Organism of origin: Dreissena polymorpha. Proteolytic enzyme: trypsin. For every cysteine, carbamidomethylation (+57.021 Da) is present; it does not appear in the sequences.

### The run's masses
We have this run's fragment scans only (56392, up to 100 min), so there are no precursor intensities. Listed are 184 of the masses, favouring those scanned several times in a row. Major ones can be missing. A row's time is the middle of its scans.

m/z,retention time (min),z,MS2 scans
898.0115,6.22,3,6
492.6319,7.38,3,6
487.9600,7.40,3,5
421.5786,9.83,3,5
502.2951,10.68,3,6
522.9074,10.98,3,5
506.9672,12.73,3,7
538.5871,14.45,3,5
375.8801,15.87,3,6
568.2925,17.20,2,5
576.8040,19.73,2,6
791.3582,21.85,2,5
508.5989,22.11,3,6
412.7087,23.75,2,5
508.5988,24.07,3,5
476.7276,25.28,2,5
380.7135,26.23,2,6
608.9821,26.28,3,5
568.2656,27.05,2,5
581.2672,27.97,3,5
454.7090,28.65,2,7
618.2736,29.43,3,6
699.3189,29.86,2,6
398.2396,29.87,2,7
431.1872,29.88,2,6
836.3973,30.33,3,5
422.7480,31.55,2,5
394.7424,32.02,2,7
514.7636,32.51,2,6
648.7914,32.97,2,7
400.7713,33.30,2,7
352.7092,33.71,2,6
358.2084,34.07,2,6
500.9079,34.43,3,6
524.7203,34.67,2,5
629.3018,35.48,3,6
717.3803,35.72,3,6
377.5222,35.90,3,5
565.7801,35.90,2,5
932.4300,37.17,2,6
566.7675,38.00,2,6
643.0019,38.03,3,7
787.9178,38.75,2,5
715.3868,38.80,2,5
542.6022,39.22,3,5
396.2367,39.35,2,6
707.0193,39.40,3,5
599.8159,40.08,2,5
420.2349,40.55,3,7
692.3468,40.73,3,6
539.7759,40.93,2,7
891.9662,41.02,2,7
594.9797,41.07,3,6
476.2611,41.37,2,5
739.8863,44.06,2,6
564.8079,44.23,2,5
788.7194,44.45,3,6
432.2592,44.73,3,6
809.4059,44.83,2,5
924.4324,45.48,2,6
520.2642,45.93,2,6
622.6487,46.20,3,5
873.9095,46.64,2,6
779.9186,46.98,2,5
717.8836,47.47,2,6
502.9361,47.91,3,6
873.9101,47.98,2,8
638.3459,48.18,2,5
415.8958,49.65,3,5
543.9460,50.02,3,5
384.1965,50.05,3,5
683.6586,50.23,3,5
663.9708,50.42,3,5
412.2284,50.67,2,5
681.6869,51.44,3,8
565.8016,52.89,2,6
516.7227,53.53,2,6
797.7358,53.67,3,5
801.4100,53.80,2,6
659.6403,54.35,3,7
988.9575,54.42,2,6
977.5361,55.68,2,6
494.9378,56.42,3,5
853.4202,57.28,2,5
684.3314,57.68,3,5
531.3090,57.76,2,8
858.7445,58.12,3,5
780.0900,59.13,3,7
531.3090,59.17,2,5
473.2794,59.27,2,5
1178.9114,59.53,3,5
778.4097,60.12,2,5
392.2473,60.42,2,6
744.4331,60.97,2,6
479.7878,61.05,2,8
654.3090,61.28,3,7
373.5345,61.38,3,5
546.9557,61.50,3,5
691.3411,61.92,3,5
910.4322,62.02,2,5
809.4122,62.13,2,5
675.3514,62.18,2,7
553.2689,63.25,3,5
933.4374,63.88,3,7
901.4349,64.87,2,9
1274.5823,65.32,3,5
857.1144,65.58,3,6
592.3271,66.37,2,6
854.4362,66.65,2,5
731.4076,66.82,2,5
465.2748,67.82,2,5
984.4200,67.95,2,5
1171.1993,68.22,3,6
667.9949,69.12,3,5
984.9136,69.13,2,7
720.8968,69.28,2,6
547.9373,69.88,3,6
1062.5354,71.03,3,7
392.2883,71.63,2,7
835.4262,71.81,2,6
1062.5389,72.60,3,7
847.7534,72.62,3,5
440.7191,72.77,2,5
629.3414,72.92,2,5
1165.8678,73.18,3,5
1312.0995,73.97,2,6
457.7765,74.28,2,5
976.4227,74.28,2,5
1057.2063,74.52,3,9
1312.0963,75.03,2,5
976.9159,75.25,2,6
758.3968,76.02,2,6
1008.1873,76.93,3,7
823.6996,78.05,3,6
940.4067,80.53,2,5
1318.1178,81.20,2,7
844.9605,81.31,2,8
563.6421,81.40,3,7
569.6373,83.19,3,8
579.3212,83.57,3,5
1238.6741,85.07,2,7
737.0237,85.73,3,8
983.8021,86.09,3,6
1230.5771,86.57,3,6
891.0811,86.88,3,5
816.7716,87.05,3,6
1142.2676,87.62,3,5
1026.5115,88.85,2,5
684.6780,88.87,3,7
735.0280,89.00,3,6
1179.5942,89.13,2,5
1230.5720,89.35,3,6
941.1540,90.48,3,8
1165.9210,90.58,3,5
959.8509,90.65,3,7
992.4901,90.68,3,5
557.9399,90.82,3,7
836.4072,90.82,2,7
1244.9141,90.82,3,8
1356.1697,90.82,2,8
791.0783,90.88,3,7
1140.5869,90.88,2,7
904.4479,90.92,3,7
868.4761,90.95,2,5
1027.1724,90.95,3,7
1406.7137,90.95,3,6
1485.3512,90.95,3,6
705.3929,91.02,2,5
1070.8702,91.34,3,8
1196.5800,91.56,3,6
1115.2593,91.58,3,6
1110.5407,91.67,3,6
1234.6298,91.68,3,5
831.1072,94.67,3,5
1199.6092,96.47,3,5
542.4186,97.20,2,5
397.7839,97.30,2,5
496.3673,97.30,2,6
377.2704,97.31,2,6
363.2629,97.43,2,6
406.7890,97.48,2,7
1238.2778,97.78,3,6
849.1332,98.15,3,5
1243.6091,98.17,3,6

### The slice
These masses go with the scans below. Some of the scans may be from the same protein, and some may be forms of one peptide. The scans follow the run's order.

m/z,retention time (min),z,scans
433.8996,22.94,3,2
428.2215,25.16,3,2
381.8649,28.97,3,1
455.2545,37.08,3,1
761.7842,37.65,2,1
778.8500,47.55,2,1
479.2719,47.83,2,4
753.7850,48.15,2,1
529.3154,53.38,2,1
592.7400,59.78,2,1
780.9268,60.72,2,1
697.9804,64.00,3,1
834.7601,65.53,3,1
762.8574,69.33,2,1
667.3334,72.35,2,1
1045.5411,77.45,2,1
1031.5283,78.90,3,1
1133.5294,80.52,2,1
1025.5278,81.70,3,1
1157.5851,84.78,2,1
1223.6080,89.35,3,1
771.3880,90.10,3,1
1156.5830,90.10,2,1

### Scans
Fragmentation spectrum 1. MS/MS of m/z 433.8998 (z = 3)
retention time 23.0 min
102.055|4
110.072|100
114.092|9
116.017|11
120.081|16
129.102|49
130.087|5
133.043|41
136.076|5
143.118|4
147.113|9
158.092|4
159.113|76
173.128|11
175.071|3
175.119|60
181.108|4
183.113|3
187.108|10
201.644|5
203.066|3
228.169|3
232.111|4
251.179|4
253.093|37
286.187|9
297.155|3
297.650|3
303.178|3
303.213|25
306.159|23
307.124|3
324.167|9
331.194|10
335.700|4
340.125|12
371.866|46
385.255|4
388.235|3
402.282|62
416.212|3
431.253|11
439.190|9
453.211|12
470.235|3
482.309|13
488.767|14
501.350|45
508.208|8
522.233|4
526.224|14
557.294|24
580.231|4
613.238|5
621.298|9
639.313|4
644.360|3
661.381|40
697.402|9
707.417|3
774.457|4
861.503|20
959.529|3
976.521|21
Identified fragments:
175.12,y1 +R
303.21,y2 +K
402.28,y3 +V
201.64,y3^2+
501.35,y4 +V
251.18,y4^2+
661.38,y5 +C
331.19,y5^2+
774.46,y6 +L
861.50,y7 +S
431.25,y7^2+
976.52,y8 +D
488.77,y8^2+
557.29,y9^2+ +H
371.87,y9^3+
187.11,b2 +SV
324.17,b3 +H
439.19,b4 +D
526.22,b5 +S
639.31,b6 +L
158.09,y1-NH3
286.19,y2-NH3
385.26,y3-NH3
644.36,y5-NH3
306.16,b3-H2O
508.21,b5-H2O
621.30,b6-H2O
159.11,a2
175.07,DS-CO internal
203.07,DS internal
228.17,VK internal
253.09,HD internal
340.13,HDS internal
453.21,HDSL internal
110.07,imm. H
133.04,imm. C(cam)
Peptide candidates:
  SVHDSLCVVKR (firm)
From: T-complex protein 1 subunit alpha (DPMN_102628, A0A9D4LJC9)

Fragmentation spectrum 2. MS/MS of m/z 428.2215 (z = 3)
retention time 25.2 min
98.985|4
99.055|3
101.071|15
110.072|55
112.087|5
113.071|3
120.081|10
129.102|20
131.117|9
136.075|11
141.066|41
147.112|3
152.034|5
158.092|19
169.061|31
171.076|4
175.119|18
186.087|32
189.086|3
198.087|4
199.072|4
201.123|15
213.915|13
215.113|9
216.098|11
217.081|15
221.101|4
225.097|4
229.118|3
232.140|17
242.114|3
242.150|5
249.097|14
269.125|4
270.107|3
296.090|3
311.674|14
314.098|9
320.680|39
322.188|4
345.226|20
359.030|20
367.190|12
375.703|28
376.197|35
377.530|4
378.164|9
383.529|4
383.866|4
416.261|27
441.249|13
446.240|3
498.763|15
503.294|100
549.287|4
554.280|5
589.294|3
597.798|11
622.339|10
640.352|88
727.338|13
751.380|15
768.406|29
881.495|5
Identified fragments:
175.12,y1 +R
232.14,y2 +G
345.23,y3 +L
416.26,y4 +A
503.29,y5 +S
640.35,y6 +H
320.68,y6^2+
768.41,y7 +Q
881.50,y8 +I
441.25,y8^2+
498.76,y9^2+ +D
549.29,y10^2+ +T
186.09,b2 +AN
215.11,y2-NH3
622.34,y6-H2O
311.67,y6-H2O^2+
751.38,y7-NH3
375.70,y7-H2O^2+
376.20,y7-NH3^2+
597.80,y11-NH3^2+
169.06,b2-NH3
269.13,b3-H2O
270.11,b3-NH3
158.09,a2
189.09,TD-CO internal
198.09,NT-H2O internal
199.07,TD-H2O internal
201.12,DI-CO internal
216.10,NT internal
217.08,TD internal
225.10,HS internal
229.12,DI internal
242.15,IQ internal
101.07,imm. Q
110.07,imm. H
112.09,imm. R-NH3
Peptide candidates:
  ANTDIQHSALGR (firm)
From: Ig-like domain-containing protein (DPMN_093215, A0A9D4R1N1)

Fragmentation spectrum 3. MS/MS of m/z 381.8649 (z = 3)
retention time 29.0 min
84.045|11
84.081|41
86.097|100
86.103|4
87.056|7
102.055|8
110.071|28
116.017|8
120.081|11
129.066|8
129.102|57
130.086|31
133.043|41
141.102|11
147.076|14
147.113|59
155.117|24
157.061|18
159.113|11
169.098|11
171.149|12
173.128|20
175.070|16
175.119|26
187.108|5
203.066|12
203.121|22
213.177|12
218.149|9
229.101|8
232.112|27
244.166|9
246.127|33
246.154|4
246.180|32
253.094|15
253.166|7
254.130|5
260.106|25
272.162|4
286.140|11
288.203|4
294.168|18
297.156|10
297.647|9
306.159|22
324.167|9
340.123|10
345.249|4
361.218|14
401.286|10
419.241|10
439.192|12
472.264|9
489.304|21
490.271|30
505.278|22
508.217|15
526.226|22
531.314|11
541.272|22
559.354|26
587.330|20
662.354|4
Compared with scan 1, the neutral mass is about 156.10 Da lighter. Shared peaks include scan 1's b2, b3, b4 and b5. Moved by the same mass, divided by the ion's charge: scan 1's y2 to 147.11 (y1 here), y3 to 246.18 (y2 here), y4 to 345.25 (y3 here), y4^2+ to 173.13 (y3^2+ here), y5 to 505.28 (y4 here).
Identified fragments:
147.11,y1 +K
246.18,y2 +V
345.25,y3 +V
173.13,y3^2+
505.28,y4 +C
187.11,b2 +SV
324.17,b3 +H
439.19,b4 +D
526.23,b5 +S
129.10,y1-H2O
130.09,y1-NH3
169.10,b2-H2O
306.16,b3-H2O
508.22,b5-H2O
159.11,a2
340.12,HDS internal
84.08,imm. K-NH3
86.10,imm. L/I
110.07,imm. H
133.04,imm. C(cam)
Peptide candidates:
  SVHDSLCVVK (firm)
From: T-complex protein 1 subunit alpha (DPMN_102628, A0A9D4LJC9)

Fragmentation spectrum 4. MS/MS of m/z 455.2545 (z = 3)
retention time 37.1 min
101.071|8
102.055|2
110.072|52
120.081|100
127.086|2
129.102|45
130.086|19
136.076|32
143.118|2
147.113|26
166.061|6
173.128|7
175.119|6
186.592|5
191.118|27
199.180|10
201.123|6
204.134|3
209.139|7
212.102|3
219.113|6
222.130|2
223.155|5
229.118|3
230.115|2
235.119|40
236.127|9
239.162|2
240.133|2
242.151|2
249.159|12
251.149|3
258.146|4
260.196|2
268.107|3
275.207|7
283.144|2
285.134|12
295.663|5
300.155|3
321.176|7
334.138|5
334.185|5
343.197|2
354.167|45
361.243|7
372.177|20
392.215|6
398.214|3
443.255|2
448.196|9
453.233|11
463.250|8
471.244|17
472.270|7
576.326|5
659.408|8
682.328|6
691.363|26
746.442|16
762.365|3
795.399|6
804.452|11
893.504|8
Identified fragments:
147.11,y1 +K
260.20,y2 +L
361.24,y3 +T
659.41,y6 +GLQ
746.44,y7 +S
893.50,y8 +F
235.12,b2 +HP
372.18,b3 +H
186.59,b3^2+
471.24,b4 +V
236.13,b4^2+
762.37,b7 +FSG
129.10,y1-H2O
130.09,y1-NH3
472.27,y4-NH3
354.17,b3-H2O
453.23,b4-H2O
212.10,QT-H2O internal
230.12,QT internal
240.13,SGL-H2O internal
242.15,LQ internal
258.15,SGL internal
334.19,PHV internal
343.20,LQT internal
101.07,imm. Q
110.07,imm. H
120.08,imm. F
Peptide candidates:
  HPHVFSGLQTLK (firm)
From: Uncharacterized protein (DPMN_170849, A0A9D4DXV9)

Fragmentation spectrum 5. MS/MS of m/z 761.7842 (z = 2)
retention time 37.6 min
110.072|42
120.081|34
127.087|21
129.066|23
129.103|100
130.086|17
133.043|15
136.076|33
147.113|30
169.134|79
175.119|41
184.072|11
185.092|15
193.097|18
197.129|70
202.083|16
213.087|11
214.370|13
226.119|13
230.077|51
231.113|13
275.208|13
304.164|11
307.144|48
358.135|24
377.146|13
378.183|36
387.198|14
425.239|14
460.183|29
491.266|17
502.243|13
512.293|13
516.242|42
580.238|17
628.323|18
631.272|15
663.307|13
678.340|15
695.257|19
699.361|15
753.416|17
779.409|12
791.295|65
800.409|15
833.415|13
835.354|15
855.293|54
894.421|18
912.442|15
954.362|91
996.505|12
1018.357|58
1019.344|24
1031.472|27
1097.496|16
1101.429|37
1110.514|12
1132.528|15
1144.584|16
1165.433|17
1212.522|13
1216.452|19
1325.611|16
Identified fragments:
175.12,y1 +R
304.16,y2 +E
580.24,y4 +EM(ox)
695.26,y5 +D
855.29,y6 +C
1018.36,y7 +Y
1165.43,y8 +F
129.07,b2 +GA
358.14,b4 +ND
387.20,y3-CH4SO
516.24,y4-CH4SO
791.30,y6-CH4SO
954.36,y7-CH4SO
1101.43,y8-CH4SO
1216.45,y9-CH4SO
120.08,imm. F
133.04,imm. C(cam)
136.08,imm. Y
Peptide candidates:
  GANDFYCDEM(ox)ER (firm)
From: T-complex protein 1 subunit alpha (DPMN_102628, A0A9D4LJC9)

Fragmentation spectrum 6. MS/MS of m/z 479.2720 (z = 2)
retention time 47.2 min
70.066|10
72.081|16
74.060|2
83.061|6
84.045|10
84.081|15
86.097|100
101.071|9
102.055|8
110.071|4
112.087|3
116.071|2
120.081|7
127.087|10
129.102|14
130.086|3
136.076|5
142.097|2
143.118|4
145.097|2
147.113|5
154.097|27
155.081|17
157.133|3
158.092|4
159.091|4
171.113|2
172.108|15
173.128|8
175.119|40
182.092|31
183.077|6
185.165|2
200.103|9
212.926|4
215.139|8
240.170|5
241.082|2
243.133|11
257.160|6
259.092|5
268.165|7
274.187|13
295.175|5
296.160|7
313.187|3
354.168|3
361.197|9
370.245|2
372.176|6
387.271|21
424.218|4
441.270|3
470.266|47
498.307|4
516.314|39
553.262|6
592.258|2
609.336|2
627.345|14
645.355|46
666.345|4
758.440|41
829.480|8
Identified fragments:
175.12,y1 +R
274.19,y2 +V
387.27,y3 +L
516.31,y4 +E
645.36,y5 +E
758.44,y6 +L
829.48,y7 +A
200.10,b2 +QA
313.19,b3 +L
158.09,y1-NH3
257.16,y2-NH3
370.25,y3-NH3
498.31,y4-H2O
627.35,y5-H2O
182.09,b2-H2O
183.08,b2-NH3
295.18,b3-H2O
296.16,b3-NH3
424.22,b4-H2O
553.26,b5-H2O
666.35,b6-H2O
101.07,a1
172.11,a2
470.27,p-H2O^2+
215.14,LE-CO internal
241.08,EE-H2O internal
243.13,LE internal
259.09,EE internal
354.17,LEE-H2O internal
372.18,LEE internal
72.08,imm. V
84.05,imm. E-H2O
86.10,imm. L/I
102.06,imm. E
112.09,imm. R-NH3
Peptide candidates:
  QALEELVR (firm)
From: Ig-like domain-containing protein (DPMN_093215, A0A9D4R1N1)

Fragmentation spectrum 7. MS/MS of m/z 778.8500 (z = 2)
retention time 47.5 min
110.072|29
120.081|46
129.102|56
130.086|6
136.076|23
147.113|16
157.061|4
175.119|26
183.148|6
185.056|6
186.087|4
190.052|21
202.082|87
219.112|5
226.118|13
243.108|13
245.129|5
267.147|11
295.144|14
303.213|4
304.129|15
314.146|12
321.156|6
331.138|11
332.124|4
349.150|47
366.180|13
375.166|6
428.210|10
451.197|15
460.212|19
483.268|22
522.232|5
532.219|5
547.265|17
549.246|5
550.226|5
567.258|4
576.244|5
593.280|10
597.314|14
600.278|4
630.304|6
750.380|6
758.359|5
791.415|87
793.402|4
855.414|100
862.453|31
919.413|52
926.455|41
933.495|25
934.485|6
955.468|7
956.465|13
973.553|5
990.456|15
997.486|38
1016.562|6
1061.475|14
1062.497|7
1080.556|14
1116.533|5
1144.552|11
Identified fragments:
175.12,y1 +R
547.27,y4 +PQM(ox)
919.41,y7 +PQM(ox)
460.21,y7^2+
990.46,y8 +A
202.08,b2 +SN
349.15,b3 +F
567.26,b5 +FA
483.27,y4-CH4SO
630.30,y5-CH4SO
758.36,y6-CH4SO
855.41,y7-CH4SO
428.21,y7-CH4SO^2+
926.46,y8-CH4SO
997.49,y9-CH4SO
1144.55,y10-CH4SO
185.06,b2-NH3
331.14,b3-H2O
332.12,b3-NH3
549.25,b5-H2O
550.23,b5-NH3
321.16,a3
366.18,FFA internal
120.08,imm. F
Peptide candidates:
  SNFFAAPQM(ox)PQM(ox)R (firm)
From: Uncharacterized protein (DPMN_183030, A0A9D4I575)

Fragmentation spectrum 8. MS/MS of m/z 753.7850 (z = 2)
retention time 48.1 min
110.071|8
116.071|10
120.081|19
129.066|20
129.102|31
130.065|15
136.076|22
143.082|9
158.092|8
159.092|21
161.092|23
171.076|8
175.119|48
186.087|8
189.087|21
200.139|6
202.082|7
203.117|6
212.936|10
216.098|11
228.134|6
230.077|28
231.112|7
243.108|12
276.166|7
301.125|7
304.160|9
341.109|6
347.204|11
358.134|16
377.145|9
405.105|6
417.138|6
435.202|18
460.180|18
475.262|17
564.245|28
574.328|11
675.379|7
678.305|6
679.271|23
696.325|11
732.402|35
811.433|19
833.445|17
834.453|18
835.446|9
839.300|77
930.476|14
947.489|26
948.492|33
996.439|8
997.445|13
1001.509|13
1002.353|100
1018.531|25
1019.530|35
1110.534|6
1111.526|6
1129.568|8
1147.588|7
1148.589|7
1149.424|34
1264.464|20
Against scan 5, this peptide measures about 16.00 Da lighter. Recurring here: scan 5's b2, b4, y1 and y2. Moved by the same mass: that scan's y4 to 564.25, y5 to 679.27, y6 to 839.30, y8 to 1149.42.
Identified fragments:
175.12,y1 +R
304.16,y2 +E
435.20,y3 +M
564.25,y4 +E
679.27,y5 +D
839.30,y6 +C
1149.42,y8 +FY
1264.46,y9 +D
129.07,b2 +GA
243.11,b3 +N
358.13,b4 +D
158.09,y1-NH3
341.11,b4-NH3
186.09,AN internal
202.08,ND-CO internal
230.08,ND internal
377.15,NDF internal
405.11,CDE internal
120.08,imm. F
136.08,imm. Y
Peptide candidates:
  GANDFYCDEMER (firm)
From: T-complex protein 1 subunit alpha (DPMN_102628, A0A9D4LJC9)
Probable co-eluting peptide: TSTDKYWNLQANTGTVQATR, 3+, precursor 752.37. Ions: b2 189.09, y2 276.17, y3 347.20, y4 475.26, y5 574.33, y6 675.38, y7 732.40, y8 833.45, y9 947.49, b8 996.44, y10 1018.53

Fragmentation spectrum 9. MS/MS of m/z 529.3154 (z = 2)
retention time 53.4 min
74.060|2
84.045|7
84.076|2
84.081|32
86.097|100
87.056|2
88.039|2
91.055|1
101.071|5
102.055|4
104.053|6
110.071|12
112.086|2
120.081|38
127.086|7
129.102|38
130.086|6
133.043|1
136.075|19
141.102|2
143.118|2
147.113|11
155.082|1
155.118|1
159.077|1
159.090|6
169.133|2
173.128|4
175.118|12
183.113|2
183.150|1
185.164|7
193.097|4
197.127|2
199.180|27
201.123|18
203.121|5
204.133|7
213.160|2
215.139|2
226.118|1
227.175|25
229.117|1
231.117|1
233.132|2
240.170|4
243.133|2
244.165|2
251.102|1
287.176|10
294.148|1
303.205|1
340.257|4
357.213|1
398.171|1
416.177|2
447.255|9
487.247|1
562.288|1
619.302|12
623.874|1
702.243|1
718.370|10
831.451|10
Identified fragments:
147.11,y1 +K
204.13,y2 +G
303.21,y3 +V
447.26,y5 +SG
562.29,y6 +D
619.30,y7 +G
718.37,y8 +V
831.45,y9 +L
227.18,b2 +IL
340.26,b3 +L
129.10,y1-H2O
130.09,y1-NH3
199.18,a2
185.16,LV-CO internal
213.16,LV internal
84.08,imm. K-NH3
86.10,imm. L/I
88.04,imm. D
Peptide candidates:
  ILLVGDSGVGK (firm)
From: Mitochondrial Rho GTPase (DPMN_035665, A0A9D4M9Z5)

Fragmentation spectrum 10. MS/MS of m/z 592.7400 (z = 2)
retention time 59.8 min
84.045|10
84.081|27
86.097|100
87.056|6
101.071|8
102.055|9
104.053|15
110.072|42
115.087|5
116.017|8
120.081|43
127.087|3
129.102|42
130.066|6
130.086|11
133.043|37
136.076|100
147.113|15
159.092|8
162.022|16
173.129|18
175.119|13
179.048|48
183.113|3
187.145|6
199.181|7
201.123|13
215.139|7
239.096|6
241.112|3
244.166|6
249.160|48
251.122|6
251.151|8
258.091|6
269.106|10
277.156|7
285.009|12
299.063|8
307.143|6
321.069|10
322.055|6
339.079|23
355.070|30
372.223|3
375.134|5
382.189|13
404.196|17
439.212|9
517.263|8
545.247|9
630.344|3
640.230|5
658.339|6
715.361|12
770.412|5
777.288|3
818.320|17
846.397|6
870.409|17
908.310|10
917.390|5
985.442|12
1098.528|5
Identified fragments:
179.05,y1 +C
339.08,y2 +C
640.23,y5 +LGM
777.29,y6 +H
908.31,y7 +M
277.16,b2 +YI
545.25,b4 +MH
658.34,b5 +L
715.36,b6 +G
846.40,b7 +M
321.07,y2-H2O
249.16,a2
517.26,a4
630.34,a5
241.11,MH-CO internal
251.15,HL internal
269.11,MH internal
382.19,IMH internal
439.21,MHLG internal
86.10,imm. L/I
104.05,imm. M
110.07,imm. H
133.04,imm. C(cam)
136.08,imm. Y
Peptide candidates:
  YIMHLGMCC (firm)
From: Sulfide:quinone oxidoreductase, mitochondrial (DPMN_095650, A0A9D4L8D2)

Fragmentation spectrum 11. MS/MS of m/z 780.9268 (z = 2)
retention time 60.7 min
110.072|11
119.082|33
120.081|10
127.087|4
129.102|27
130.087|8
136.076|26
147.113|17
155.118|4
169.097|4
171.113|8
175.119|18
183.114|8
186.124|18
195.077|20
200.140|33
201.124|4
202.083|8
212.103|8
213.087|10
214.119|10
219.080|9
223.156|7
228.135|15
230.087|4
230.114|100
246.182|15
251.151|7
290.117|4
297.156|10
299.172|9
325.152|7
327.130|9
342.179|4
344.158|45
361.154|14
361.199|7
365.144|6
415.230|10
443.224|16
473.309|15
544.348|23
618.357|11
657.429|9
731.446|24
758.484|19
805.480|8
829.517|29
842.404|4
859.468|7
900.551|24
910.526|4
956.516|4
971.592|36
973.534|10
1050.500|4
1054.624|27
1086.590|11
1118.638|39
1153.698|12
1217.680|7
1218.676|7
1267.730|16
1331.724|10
Identified fragments:
147.11,y1 +K
246.18,y2 +V
473.31,y4 +NI
544.35,y5 +A
657.43,y6 +I
758.48,y7 +T
829.52,y8 +A
900.55,y9 +A
971.59,y10 +A
1118.64,y11 +M(ox)
1217.68,y12 +V
1331.72,y13 +N
230.11,b2 +TQ
344.16,b3 +N
443.22,b4 +V
129.10,y1-H2O
130.09,y1-NH3
1054.62,y11-CH4SO
1153.70,y12-CH4SO
212.10,b2-H2O
213.09,b2-NH3
327.13,b3-NH3
415.23,a4
186.12,NV-CO internal
200.14,NI-CO internal
214.12,NV internal
219.08,M(ox)A internal
228.14,NI internal
290.12,M(ox)AA internal
299.17,IAN internal
342.18,QNV internal
361.15,NVM(ox) internal
1218.68,y12 iso1
Peptide candidates:
  TQNVM(ox)AAATIANIVK (firm)
From: T-complex protein 1 subunit alpha (DPMN_102628, A0A9D4LJC9)

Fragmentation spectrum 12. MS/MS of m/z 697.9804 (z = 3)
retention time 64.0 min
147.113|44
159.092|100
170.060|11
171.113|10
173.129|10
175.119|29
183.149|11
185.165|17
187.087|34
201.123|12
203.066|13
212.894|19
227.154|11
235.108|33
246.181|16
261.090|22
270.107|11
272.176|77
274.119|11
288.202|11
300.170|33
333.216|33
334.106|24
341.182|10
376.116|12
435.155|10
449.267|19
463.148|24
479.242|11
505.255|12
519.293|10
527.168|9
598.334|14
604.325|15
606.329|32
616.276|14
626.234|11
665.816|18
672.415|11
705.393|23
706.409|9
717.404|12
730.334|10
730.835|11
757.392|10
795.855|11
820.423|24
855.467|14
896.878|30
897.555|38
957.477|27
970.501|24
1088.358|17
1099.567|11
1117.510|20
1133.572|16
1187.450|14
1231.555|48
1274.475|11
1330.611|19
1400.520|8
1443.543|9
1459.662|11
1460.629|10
Identified fragments:
147.11,y1 +K
246.18,y2 +V
333.22,y3 +S
519.29,y4 +W
606.33,y5 +S
705.39,y6 +V
820.42,y7 +D
957.48,y8 +H
479.24,y8^2+
1117.51,y9 +C
1231.56,y10 +N
616.28,y10^2+
1330.61,y11 +V
665.82,y11^2+
1459.66,y12 +E
730.33,y12^2+
795.86,y13^2+ +M
896.88,y15^2+ +SD
300.17,b2 +IW
272.18,a2
203.07,SD internal
261.09,ME internal
274.12,WS internal
334.11,SDM internal
376.12,DME internal
463.15,SDME internal
527.17,NCHD internal
159.09,imm. W
730.84,y12^2+ iso1
Peptide candidates:
  IWSDMEVNCHDVSWSVK (firm)
From: Ig-like domain-containing protein (DPMN_093215, A0A9D4R1N1)

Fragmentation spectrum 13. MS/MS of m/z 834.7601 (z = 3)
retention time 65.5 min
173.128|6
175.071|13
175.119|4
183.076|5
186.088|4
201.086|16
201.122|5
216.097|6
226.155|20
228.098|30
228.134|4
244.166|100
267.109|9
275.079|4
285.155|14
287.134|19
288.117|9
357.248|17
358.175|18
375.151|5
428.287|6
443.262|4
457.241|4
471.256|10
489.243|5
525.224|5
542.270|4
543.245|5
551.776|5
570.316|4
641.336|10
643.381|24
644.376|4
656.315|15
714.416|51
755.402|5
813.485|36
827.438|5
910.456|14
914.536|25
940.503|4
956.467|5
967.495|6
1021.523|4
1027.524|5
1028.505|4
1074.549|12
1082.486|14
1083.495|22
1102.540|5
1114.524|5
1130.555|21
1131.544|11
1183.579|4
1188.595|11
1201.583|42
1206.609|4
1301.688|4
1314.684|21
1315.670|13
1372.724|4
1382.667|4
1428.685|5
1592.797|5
Identified fragments:
244.17,y2 +PK
357.25,y3 +L
428.29,y4 +A
643.38,y6 +SQ
714.42,y7 +A
813.49,y8 +V
914.54,y9 +T
1074.55,y10 +C
1188.60,y11 +N
1301.69,y12 +L
1372.72,y13 +A
1592.80,y15 +GY
175.07,b2 +SS
375.15,b4 +AE
910.46,b9
967.50,b10 +G
1130.56,b11 +Y
1201.58,b12 +A
1314.68,b13 +L
1428.69,b14 +N
226.16,y2-H2O
228.10,b3-H2O
543.25,b6-H2O
656.32,b7-H2O
755.40,b8-H2O
1183.58,b12-H2O
173.13,TV-CO internal
183.08,AE-H2O internal
201.09,AE internal
201.12,TV internal
216.10,SQ internal
228.13,LN internal
275.08,NC internal
287.13,ASQ internal
288.12,SAE internal
Peptide candidates:
  SSAESVLVHGYALNCTVASQALPK (firm)
From: T-complex protein 1 subunit alpha (DPMN_102628, A0A9D4LJC9)

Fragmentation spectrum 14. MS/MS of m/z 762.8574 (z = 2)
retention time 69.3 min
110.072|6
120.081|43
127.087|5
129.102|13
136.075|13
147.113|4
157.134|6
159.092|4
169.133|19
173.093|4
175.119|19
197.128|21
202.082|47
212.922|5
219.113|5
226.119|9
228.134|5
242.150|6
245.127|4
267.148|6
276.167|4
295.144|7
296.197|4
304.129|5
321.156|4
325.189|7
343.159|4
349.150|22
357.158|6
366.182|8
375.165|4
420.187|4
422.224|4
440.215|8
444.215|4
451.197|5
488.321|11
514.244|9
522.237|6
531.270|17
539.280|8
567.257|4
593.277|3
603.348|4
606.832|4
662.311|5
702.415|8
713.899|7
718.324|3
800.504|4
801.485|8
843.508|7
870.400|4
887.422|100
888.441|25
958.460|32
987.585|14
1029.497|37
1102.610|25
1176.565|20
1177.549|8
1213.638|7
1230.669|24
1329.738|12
Relative to scan 7, the neutral mass is about 31.99 Da lighter. The peaks in common include scan 7's b2, b3, b5 and y1. Shifted by that mass, divided by the ion's charge: scan 7's y7 to 887.42, y7^2+ to 444.22, y8 to 958.46.
Identified fragments:
175.12,y1 +R
531.27,y4 +PQM
662.31,y5 +M
887.42,y7 +PQ
444.22,y7^2+
958.46,y8 +A
1029.50,y9 +A
1176.57,y10 +F
202.08,b2 +SN
349.15,b3 +F
567.26,b5 +FA
514.24,y4-NH3
870.40,y7-NH3
718.32,b7-NH3
321.16,a3
219.11,FA internal
226.12,PQ internal
267.15,FF-CO internal
295.14,FF internal
357.16,PQM internal
366.18,FFA internal
120.08,imm. F
Peptide candidates:
  SNFFAAPQMPQMR (firm)
From: Uncharacterized protein (DPMN_183030, A0A9D4I575)
Probable co-eluting peptide: VPVQDVSVVDLTVR, 2+, precursor 763.43. Ions: b2 197.13, b3 296.20, y4 488.32, b5 539.28, y5 603.35, y6 702.42, y7 801.49, y9 987.59, y10 1102.61, y11 1230.67, y12 1329.74

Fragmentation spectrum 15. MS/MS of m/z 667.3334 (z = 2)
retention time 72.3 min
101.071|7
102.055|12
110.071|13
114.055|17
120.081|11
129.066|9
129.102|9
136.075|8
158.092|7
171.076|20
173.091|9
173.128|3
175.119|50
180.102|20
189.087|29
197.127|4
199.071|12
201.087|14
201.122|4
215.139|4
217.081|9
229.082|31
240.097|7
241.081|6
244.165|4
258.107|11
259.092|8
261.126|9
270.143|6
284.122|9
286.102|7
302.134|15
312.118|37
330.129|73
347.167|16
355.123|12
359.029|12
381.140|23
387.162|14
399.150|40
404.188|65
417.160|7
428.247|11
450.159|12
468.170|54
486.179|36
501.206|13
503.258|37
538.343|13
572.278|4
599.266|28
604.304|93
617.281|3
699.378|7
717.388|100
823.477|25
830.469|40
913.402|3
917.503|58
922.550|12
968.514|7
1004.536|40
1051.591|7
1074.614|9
Identified fragments:
175.12,y1 +R
347.17,y3 +GD
404.19,y4 +G
503.26,y5 +V
604.30,y6 +T
717.39,y7 +L
830.47,y8 +L
917.50,y9 +S
1004.54,y10 +S
114.06,b1 +(ac)-A
229.08,b2 +D
330.13,b3 +T
417.16,b4 +S
617.28,b6 +SL
158.09,y1-NH3
387.16,y4-NH3
699.38,y7-H2O
312.12,b3-H2O
399.15,b4-H2O
486.18,b5-H2O
599.27,b6-H2O
201.09,a2
302.13,a3
171.08,TS-H2O internal
173.13,SL-CO internal
189.09,TS internal
197.13,LT-H2O internal
199.07,DT-H2O internal
201.12,SL internal
215.14,LT internal
217.08,DT internal
Peptide candidates:
  (ac)-ADTSSLLTVGGDR (firm)
From: T-complex protein 1 subunit alpha (DPMN_102628, A0A9D4LJC9)

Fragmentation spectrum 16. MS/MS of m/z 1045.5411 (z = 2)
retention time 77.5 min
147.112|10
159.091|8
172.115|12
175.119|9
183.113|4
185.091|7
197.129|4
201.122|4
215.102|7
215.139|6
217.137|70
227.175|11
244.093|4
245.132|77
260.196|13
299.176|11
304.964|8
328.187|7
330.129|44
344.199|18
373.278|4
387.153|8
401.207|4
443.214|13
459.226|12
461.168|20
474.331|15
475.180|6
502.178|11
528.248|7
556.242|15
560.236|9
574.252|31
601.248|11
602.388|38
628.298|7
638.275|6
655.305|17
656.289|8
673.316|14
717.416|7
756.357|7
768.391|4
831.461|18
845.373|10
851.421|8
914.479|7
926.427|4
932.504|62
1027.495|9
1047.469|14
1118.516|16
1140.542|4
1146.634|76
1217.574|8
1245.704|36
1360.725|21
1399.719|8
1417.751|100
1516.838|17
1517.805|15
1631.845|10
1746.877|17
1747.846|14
Identified fragments:
147.11,y1 +K
260.20,y2 +L
373.28,y3 +I
474.33,y4 +T
602.39,y6 +GA
717.42,y7 +D
831.46,y8 +N
932.50,y9 +T
1146.63,y11 +TI
1245.70,y12 +V
1360.73,y13 +D
1417.75,y14 +G
1516.84,y15 +V
1631.85,y16 +D
1746.88,y17 +D
245.13,b2 +ML
344.20,b3 +V
459.23,b4 +D
574.25,b5 +D
673.32,b6 +V
845.37,b8 +GD
914.48,y9-H2O
556.24,b5-H2O
655.31,b6-H2O
926.43,b9-H2O
1140.54,b11-H2O
217.14,a2
183.11,VT-H2O internal
197.13,TI-H2O internal
201.12,VT internal
215.10,VD internal
215.14,TI internal
227.18,IL internal
244.09,DGA internal
328.19,LVD internal
330.13,VDD internal
387.15,DDVG internal
443.21,LVDD internal
Peptide candidates:
  MLVDDVGDVTITNDGATILK (firm)
From: T-complex protein 1 subunit alpha (DPMN_102628, A0A9D4LJC9)

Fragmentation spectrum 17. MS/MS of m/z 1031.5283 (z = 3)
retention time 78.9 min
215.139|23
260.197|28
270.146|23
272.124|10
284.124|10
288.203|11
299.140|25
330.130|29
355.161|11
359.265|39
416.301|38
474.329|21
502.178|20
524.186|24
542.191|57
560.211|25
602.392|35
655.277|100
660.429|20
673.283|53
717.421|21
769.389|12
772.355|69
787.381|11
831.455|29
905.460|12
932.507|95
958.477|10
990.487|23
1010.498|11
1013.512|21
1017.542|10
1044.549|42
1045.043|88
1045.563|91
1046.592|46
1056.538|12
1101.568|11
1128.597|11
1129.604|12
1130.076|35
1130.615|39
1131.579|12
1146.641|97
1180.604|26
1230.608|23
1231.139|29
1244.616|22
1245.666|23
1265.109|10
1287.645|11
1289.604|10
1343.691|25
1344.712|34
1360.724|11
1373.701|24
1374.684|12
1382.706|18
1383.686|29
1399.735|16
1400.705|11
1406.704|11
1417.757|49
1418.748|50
Identified fragments:
260.20,y2 +LK
474.33,y4 +TI
602.39,y6 +GA
717.42,y7 +D
831.46,y8 +N
932.51,y9 +T
1146.64,y11 +TI
1360.72,y13 +DV
1417.76,y14 +G
1244.62,b12
1343.69,b13 +V
787.38,b15^2+ +DD
1130.08,b22^2+
1129.60,y11-NH3
1399.74,y14-H2O
1400.71,y14-NH3
1044.55,y20-H2O^2+
1045.04,y20-NH3^2+
270.15,b3-H2O
1406.70,b28-H2O^2+
272.12,DVG internal
284.12,GPE internal
330.13,VDD internal
1130.62,y11-NH3 iso1
Peptide candidates:
  SSLGPEGLDKM(ox)LVDDVGDVTITNDGATILK as its M+3 isotope (good)
From: T-complex protein 1 subunit alpha (DPMN_102628, A0A9D4LJC9)

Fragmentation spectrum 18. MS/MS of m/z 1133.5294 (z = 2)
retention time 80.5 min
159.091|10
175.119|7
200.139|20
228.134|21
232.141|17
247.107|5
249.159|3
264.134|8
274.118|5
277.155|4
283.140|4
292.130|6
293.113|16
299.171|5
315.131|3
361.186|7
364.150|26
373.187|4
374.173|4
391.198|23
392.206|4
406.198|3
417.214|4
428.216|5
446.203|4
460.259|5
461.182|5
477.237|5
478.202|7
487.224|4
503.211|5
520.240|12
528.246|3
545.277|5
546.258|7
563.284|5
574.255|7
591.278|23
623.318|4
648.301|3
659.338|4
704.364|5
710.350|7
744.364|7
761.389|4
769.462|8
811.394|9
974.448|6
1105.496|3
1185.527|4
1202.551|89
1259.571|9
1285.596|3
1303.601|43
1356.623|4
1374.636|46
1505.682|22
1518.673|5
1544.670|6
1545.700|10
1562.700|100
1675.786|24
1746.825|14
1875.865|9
Identified fragments:
175.12,y1 +R
232.14,y2 +G
361.19,y3 +E
623.32,y5 +YV
710.35,y6 +S
811.39,y7 +T
1105.50,y9 +MY
1202.55,y10 +P
1303.60,y11 +T
1374.64,y12 +A
1505.68,y13 +M
1562.70,y14 +G
1675.79,y15 +I
1746.83,y16 +A
1875.87,y17 +E
228.13,b2 +NL
391.20,b3 +Y
520.24,b4 +E
591.28,b5 +A
704.36,b6 +I
761.39,b7 +G
1185.53,y10-NH3
1285.60,y11-H2O
1356.62,y12-H2O
373.19,b3-H2O
374.17,b3-NH3
503.21,b4-NH3
574.26,b5-NH3
744.36,b7-NH3
200.14,a2
563.28,a5
249.16,LY-CO internal
277.16,LY internal
293.11,YE internal
364.15,YEA internal
406.20,LYE internal
477.24,LYEA internal
Peptide candidates:
  NLYEAIGMATPMYTSYVEGR (firm)
From: Ig-like domain-containing protein (DPMN_093215, A0A9D4R1N1)

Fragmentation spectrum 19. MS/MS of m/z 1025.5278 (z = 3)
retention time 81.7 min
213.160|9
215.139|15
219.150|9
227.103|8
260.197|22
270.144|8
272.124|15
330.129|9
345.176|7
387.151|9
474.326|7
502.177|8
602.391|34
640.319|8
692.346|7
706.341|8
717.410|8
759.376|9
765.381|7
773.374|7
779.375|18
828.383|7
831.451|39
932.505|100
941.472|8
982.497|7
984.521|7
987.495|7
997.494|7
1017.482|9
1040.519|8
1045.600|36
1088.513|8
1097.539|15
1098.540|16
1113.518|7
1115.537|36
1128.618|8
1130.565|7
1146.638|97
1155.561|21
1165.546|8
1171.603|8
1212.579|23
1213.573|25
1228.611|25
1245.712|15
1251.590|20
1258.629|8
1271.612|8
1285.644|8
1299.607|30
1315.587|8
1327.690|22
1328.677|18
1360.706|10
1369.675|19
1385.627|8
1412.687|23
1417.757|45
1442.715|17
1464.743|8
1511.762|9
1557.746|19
Identified fragments:
260.20,y2 +LK
474.33,y4 +TI
602.39,y6 +GA
717.41,y7 +D
831.45,y8 +N
932.51,y9 +T
1045.60,y10 +I
1146.64,y11 +T
1245.71,y12 +V
1360.71,y13 +D
1417.76,y14 +G
345.18,b4
1115.54,b11
1228.61,b12 +L
1327.69,b13 +V
1442.72,b14 +D
1557.75,b15 +D
779.38,b15^2+
1128.62,y11-H2O
270.14,b3-H2O
1097.54,b11-H2O
213.16,LV internal
215.14,TI internal
227.10,PE internal
272.12,DVG internal
330.13,VDD internal
387.15,DDVG internal
1098.54,b11-H2O iso1
Peptide candidates:
  SSLGPEGLDKMLVDDVGDVTITNDGATILK as its M+1 isotope (firm)
From: T-complex protein 1 subunit alpha (DPMN_102628, A0A9D4LJC9)

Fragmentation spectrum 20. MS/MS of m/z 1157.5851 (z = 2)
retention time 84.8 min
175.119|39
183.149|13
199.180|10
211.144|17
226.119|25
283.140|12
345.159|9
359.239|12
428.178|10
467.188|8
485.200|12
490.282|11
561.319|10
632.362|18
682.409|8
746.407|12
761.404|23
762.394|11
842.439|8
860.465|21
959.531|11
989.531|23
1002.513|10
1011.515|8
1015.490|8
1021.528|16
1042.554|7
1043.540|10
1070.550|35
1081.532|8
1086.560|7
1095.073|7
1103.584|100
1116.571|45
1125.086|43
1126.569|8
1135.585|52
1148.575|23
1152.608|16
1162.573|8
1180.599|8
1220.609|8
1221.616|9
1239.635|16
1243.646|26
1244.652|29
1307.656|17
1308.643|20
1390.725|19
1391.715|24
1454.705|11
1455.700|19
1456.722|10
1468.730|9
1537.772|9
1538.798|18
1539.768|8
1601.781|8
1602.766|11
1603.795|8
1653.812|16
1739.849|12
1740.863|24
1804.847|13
Identified fragments:
175.12,y1 +R
359.24,y3 +AI
490.28,y4 +M
561.32,y5 +A
632.36,y6 +A
761.40,y7 +E
860.47,y8 +V
959.53,y9 +V
1220.61,y11 +NM(ox)
1307.66,y12 +S
1454.71,y13 +F
1601.78,y14 +F
842.44,y8-H2O
1243.65,y12-CH4SO
1739.85,y16-CH4SO
1804.85,b17-H2O
199.18,a2
283.14,GPQ internal
345.16,AAMA internal
428.18,PQSD internal
1221.62,y11 iso1
1244.65,y12-CH4SO iso1
1455.70,y13 iso1
1740.86,y16-CH4SO iso1
Peptide candidates:
  IIGPQSDFFSNM(ox)VVEAAMAIR as its M+2 isotope (good)
  IIGPQSDFFSN(deam)M(ox)VVEAAMAIR as its M+1 isotope (speculative)
From: T-complex protein 1 subunit alpha (DPMN_102628, A0A9D4LJC9)

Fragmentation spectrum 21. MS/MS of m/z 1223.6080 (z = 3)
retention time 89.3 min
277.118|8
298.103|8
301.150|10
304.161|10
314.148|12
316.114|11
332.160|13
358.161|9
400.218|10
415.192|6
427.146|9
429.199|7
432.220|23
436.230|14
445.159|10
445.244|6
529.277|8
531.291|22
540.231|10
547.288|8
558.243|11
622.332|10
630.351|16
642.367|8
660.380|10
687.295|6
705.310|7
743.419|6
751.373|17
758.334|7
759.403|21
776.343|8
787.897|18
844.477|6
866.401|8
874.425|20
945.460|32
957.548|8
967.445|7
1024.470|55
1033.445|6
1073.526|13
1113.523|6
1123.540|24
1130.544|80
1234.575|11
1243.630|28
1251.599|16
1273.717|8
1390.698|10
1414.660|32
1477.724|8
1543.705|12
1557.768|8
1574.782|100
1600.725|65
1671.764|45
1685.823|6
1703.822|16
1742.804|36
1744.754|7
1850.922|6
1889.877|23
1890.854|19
Identified fragments:
304.16,y2 +ER
432.22,y3 +Q
531.29,y4 +V
630.35,y5 +V
759.40,y6 +E
874.43,y7 +D
945.46,y8 +A
1073.53,y9 +Q
1130.54,y10 +G
1243.63,y11 +L
1390.70,y12 +F
1477.72,y13 +S
1574.78,y14 +P
787.90,y14^2+
1703.82,y15 +E
1850.92,y16 +F
301.15,b4
400.22,b5 +V
547.29,b6 +F
660.38,b7 +I
1273.72,b13
415.19,y3-NH3
429.20,y7-NH3^2+
1113.52,y10-NH3
1557.77,y14-NH3
1685.82,y15-H2O
529.28,b6-H2O
642.37,b7-H2O
743.42,b8-H2O
957.55,b10-H2O
277.12,FE internal
314.15,PSF-H2O internal
332.16,PSF internal
445.24,PSFL internal
Peptide candidates:
  ATGAVFITTLANLEGEETFEPSFLGQADEVVQER (firm)
From: T-complex protein 1 subunit alpha (DPMN_102628, A0A9D4LJC9)
Probable co-eluting peptide: EADELFAAGEYQVGTDESVFNR, 2+, precursor 1224.05. Ions: b3 316.11, y3 436.23, b4 445.16, b5 558.24, y5 622.33, b6 705.31, y6 751.37, b7 776.34, y7 866.40, y8 967.45, y9 1024.47, b10 1033.45, y10 1123.54, y11 1251.60, y12 1414.66, y13 1543.71, y14 1600.73, y15 1671.76, y16 1742.80, y17 1889.88

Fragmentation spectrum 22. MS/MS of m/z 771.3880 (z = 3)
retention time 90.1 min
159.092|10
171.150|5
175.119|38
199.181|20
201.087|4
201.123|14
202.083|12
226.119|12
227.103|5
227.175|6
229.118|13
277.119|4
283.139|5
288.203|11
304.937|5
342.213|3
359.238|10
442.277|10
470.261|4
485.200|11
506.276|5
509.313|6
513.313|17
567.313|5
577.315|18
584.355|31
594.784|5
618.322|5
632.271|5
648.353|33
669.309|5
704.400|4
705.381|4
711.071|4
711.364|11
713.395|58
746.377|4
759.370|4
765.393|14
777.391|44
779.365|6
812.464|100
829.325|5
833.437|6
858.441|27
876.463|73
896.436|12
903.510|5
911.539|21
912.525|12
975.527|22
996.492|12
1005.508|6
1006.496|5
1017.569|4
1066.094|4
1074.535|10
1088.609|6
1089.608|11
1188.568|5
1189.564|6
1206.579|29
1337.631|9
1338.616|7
Identified fragments:
175.12,y1 +R
288.20,y2 +I
359.24,y3 +A
506.28,y4 +M(ox)
577.32,y5 +A
648.35,y6 +A
777.39,y7 +E
876.46,y8 +V
975.53,y9 +V
227.18,b2 +II
509.31,b5 +GPQ
711.36,b7 +SD
858.44,b8 +F
1005.51,b9 +F
1206.58,b11 +SN
1337.63,b12 +M
342.21,y3-NH3
442.28,y4-CH4SO
513.31,y5-CH4SO
584.36,y6-CH4SO
713.40,y7-CH4SO
759.37,y7-H2O
812.46,y8-CH4SO
1074.54,b10-H2O
1188.57,b11-H2O
1189.56,b11-NH3
199.18,a2
765.39,p-H2O^3+
201.09,EA internal
201.12,VE-CO internal
202.08,SN internal
226.12,PQ internal
229.12,VE internal
283.14,GPQ internal
Peptide candidates:
  IIGPQSDFFSNMVVEAAM(ox)AIR (firm)
From: T-complex protein 1 subunit alpha (DPMN_102628, A0A9D4LJC9)

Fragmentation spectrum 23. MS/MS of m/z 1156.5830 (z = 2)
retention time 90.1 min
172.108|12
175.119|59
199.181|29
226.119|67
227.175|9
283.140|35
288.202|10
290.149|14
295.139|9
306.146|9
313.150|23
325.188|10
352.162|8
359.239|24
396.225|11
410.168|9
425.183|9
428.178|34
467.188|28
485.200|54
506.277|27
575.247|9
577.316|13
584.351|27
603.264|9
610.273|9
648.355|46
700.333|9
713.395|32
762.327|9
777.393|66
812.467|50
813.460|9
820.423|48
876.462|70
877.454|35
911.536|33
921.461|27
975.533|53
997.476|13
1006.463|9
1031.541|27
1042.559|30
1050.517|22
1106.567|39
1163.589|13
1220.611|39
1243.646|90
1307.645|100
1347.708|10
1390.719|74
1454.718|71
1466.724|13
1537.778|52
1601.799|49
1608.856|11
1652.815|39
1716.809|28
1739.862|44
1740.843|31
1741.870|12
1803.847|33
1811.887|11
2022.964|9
The same neutral mass as scan 22, in a different charge state and at about the same time. Shared peaks include that scan's y2, y3, y4, y5, y6, y7, y8 and y9.
Identified fragments:
175.12,y1 +R
288.20,y2 +I
359.24,y3 +A
506.28,y4 +M(ox)
577.32,y5 +A
648.36,y6 +A
777.39,y7 +E
876.46,y8 +V
975.53,y9 +V
1106.57,y10 +M
1220.61,y11 +N
1307.65,y12 +S
1454.72,y13 +F
1601.80,y14 +F
1716.81,y15 +D
1803.85,y16 +S
227.18,b2 +II
584.35,y6-CH4SO
713.40,y7-CH4SO
812.47,y8-CH4SO
911.54,y9-CH4SO
1243.65,y12-CH4SO
1390.72,y13-CH4SO
1537.78,y14-CH4SO
1652.82,y15-CH4SO
1006.46,y18-NH3^2+
199.18,a2
226.12,PQ internal
283.14,GPQ internal
295.14,PQS-H2O internal
313.15,PQS internal
396.23,IGPQ internal
410.17,DFF internal
428.18,PQSD internal
575.25,PQSDF internal
Peptide candidates:
  IIGPQSDFFSNMVVEAAM(ox)AIR (good)
From: T-complex protein 1 subunit alpha (DPMN_102628, A0A9D4LJC9)

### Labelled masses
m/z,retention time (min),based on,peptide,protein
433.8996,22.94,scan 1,SVHDSLCVVKR,T-complex protein 1 subunit alpha (A0A9D4LJC9)
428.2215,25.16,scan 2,ANTDIQHSALGR,Ig-like domain-containing protein (A0A9D4R1N1)
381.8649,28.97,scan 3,SVHDSLCVVK,T-complex protein 1 subunit alpha (A0A9D4LJC9)
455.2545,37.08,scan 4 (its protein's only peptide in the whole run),HPHVFSGLQTLK,Uncharacterized protein (A0A9D4DXV9) (rests on one peptide)
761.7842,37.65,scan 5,GANDFYCDEM(ox)ER,T-complex protein 1 subunit alpha (A0A9D4LJC9)
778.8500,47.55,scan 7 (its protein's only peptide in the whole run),SNFFAAPQM(ox)PQM(ox)R,Uncharacterized protein (A0A9D4I575) (rests on one peptide)
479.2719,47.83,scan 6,QALEELVR,Ig-like domain-containing protein (A0A9D4R1N1)
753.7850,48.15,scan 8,GANDFYCDEMER,T-complex protein 1 subunit alpha (A0A9D4LJC9)
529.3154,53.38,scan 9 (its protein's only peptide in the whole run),ILLVGDSGVGK,Mitochondrial Rho GTPase (A0A9D4M9Z5) (rests on one peptide)
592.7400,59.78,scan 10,YIMHLGMCC,"Sulfide:quinone oxidoreductase, mitochondrial (A0A9D4L8D2)"
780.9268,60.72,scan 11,TQNVM(ox)AAATIANIVK,T-complex protein 1 subunit alpha (A0A9D4LJC9)
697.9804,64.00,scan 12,IWSDMEVNCHDVSWSVK,Ig-like domain-containing protein (A0A9D4R1N1)
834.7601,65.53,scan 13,SSAESVLVHGYALNCTVASQALPK,T-complex protein 1 subunit alpha (A0A9D4LJC9)
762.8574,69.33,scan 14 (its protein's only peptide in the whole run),SNFFAAPQMPQMR,Uncharacterized protein (A0A9D4I575) (rests on one peptide)
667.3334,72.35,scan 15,(ac)-ADTSSLLTVGGDR,T-complex protein 1 subunit alpha (A0A9D4LJC9)
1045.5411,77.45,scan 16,MLVDDVGDVTITNDGATILK,T-complex protein 1 subunit alpha (A0A9D4LJC9)
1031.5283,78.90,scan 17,SSLGPEGLDKM(ox)LVDDVGDVTITNDGATILK as its M+3 isotope,T-complex protein 1 subunit alpha (A0A9D4LJC9)
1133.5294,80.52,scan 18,NLYEAIGMATPMYTSYVEGR,Ig-like domain-containing protein (A0A9D4R1N1)
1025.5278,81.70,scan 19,SSLGPEGLDKMLVDDVGDVTITNDGATILK as its M+1 isotope,T-complex protein 1 subunit alpha (A0A9D4LJC9)
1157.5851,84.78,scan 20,IIGPQSDFFSNM(ox)VVEAAMAIR as its M+2 isotope,T-complex protein 1 subunit alpha (A0A9D4LJC9)
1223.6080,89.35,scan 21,ATGAVFITTLANLEGEETFEPSFLGQADEVVQER,T-complex protein 1 subunit alpha (A0A9D4LJC9)
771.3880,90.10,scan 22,IIGPQSDFFSNMVVEAAM(ox)AIR,T-complex protein 1 subunit alpha (A0A9D4LJC9)
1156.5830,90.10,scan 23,IIGPQSDFFSNMVVEAAM(ox)AIR,T-complex protein 1 subunit alpha (A0A9D4LJC9)

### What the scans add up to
- Scans 1, 3, 5, 8, 11, 13, 15, 16, 17, 19, 20, 21, 22 and 23: 10 peptides of T-complex protein 1 subunit alpha (DPMN_102628, A0A9D4LJC9). These scans cover residues 2-14, 22-66, 163-183, 207-230, 325-358 and 382-404 of its 555 residues.
- Scans 2, 6, 12 and 18: 4 peptides of Ig-like domain-containing protein (DPMN_093215, A0A9D4R1N1). These scans cover residues 198-217, 278-294 and 296-315 of its 405 residues.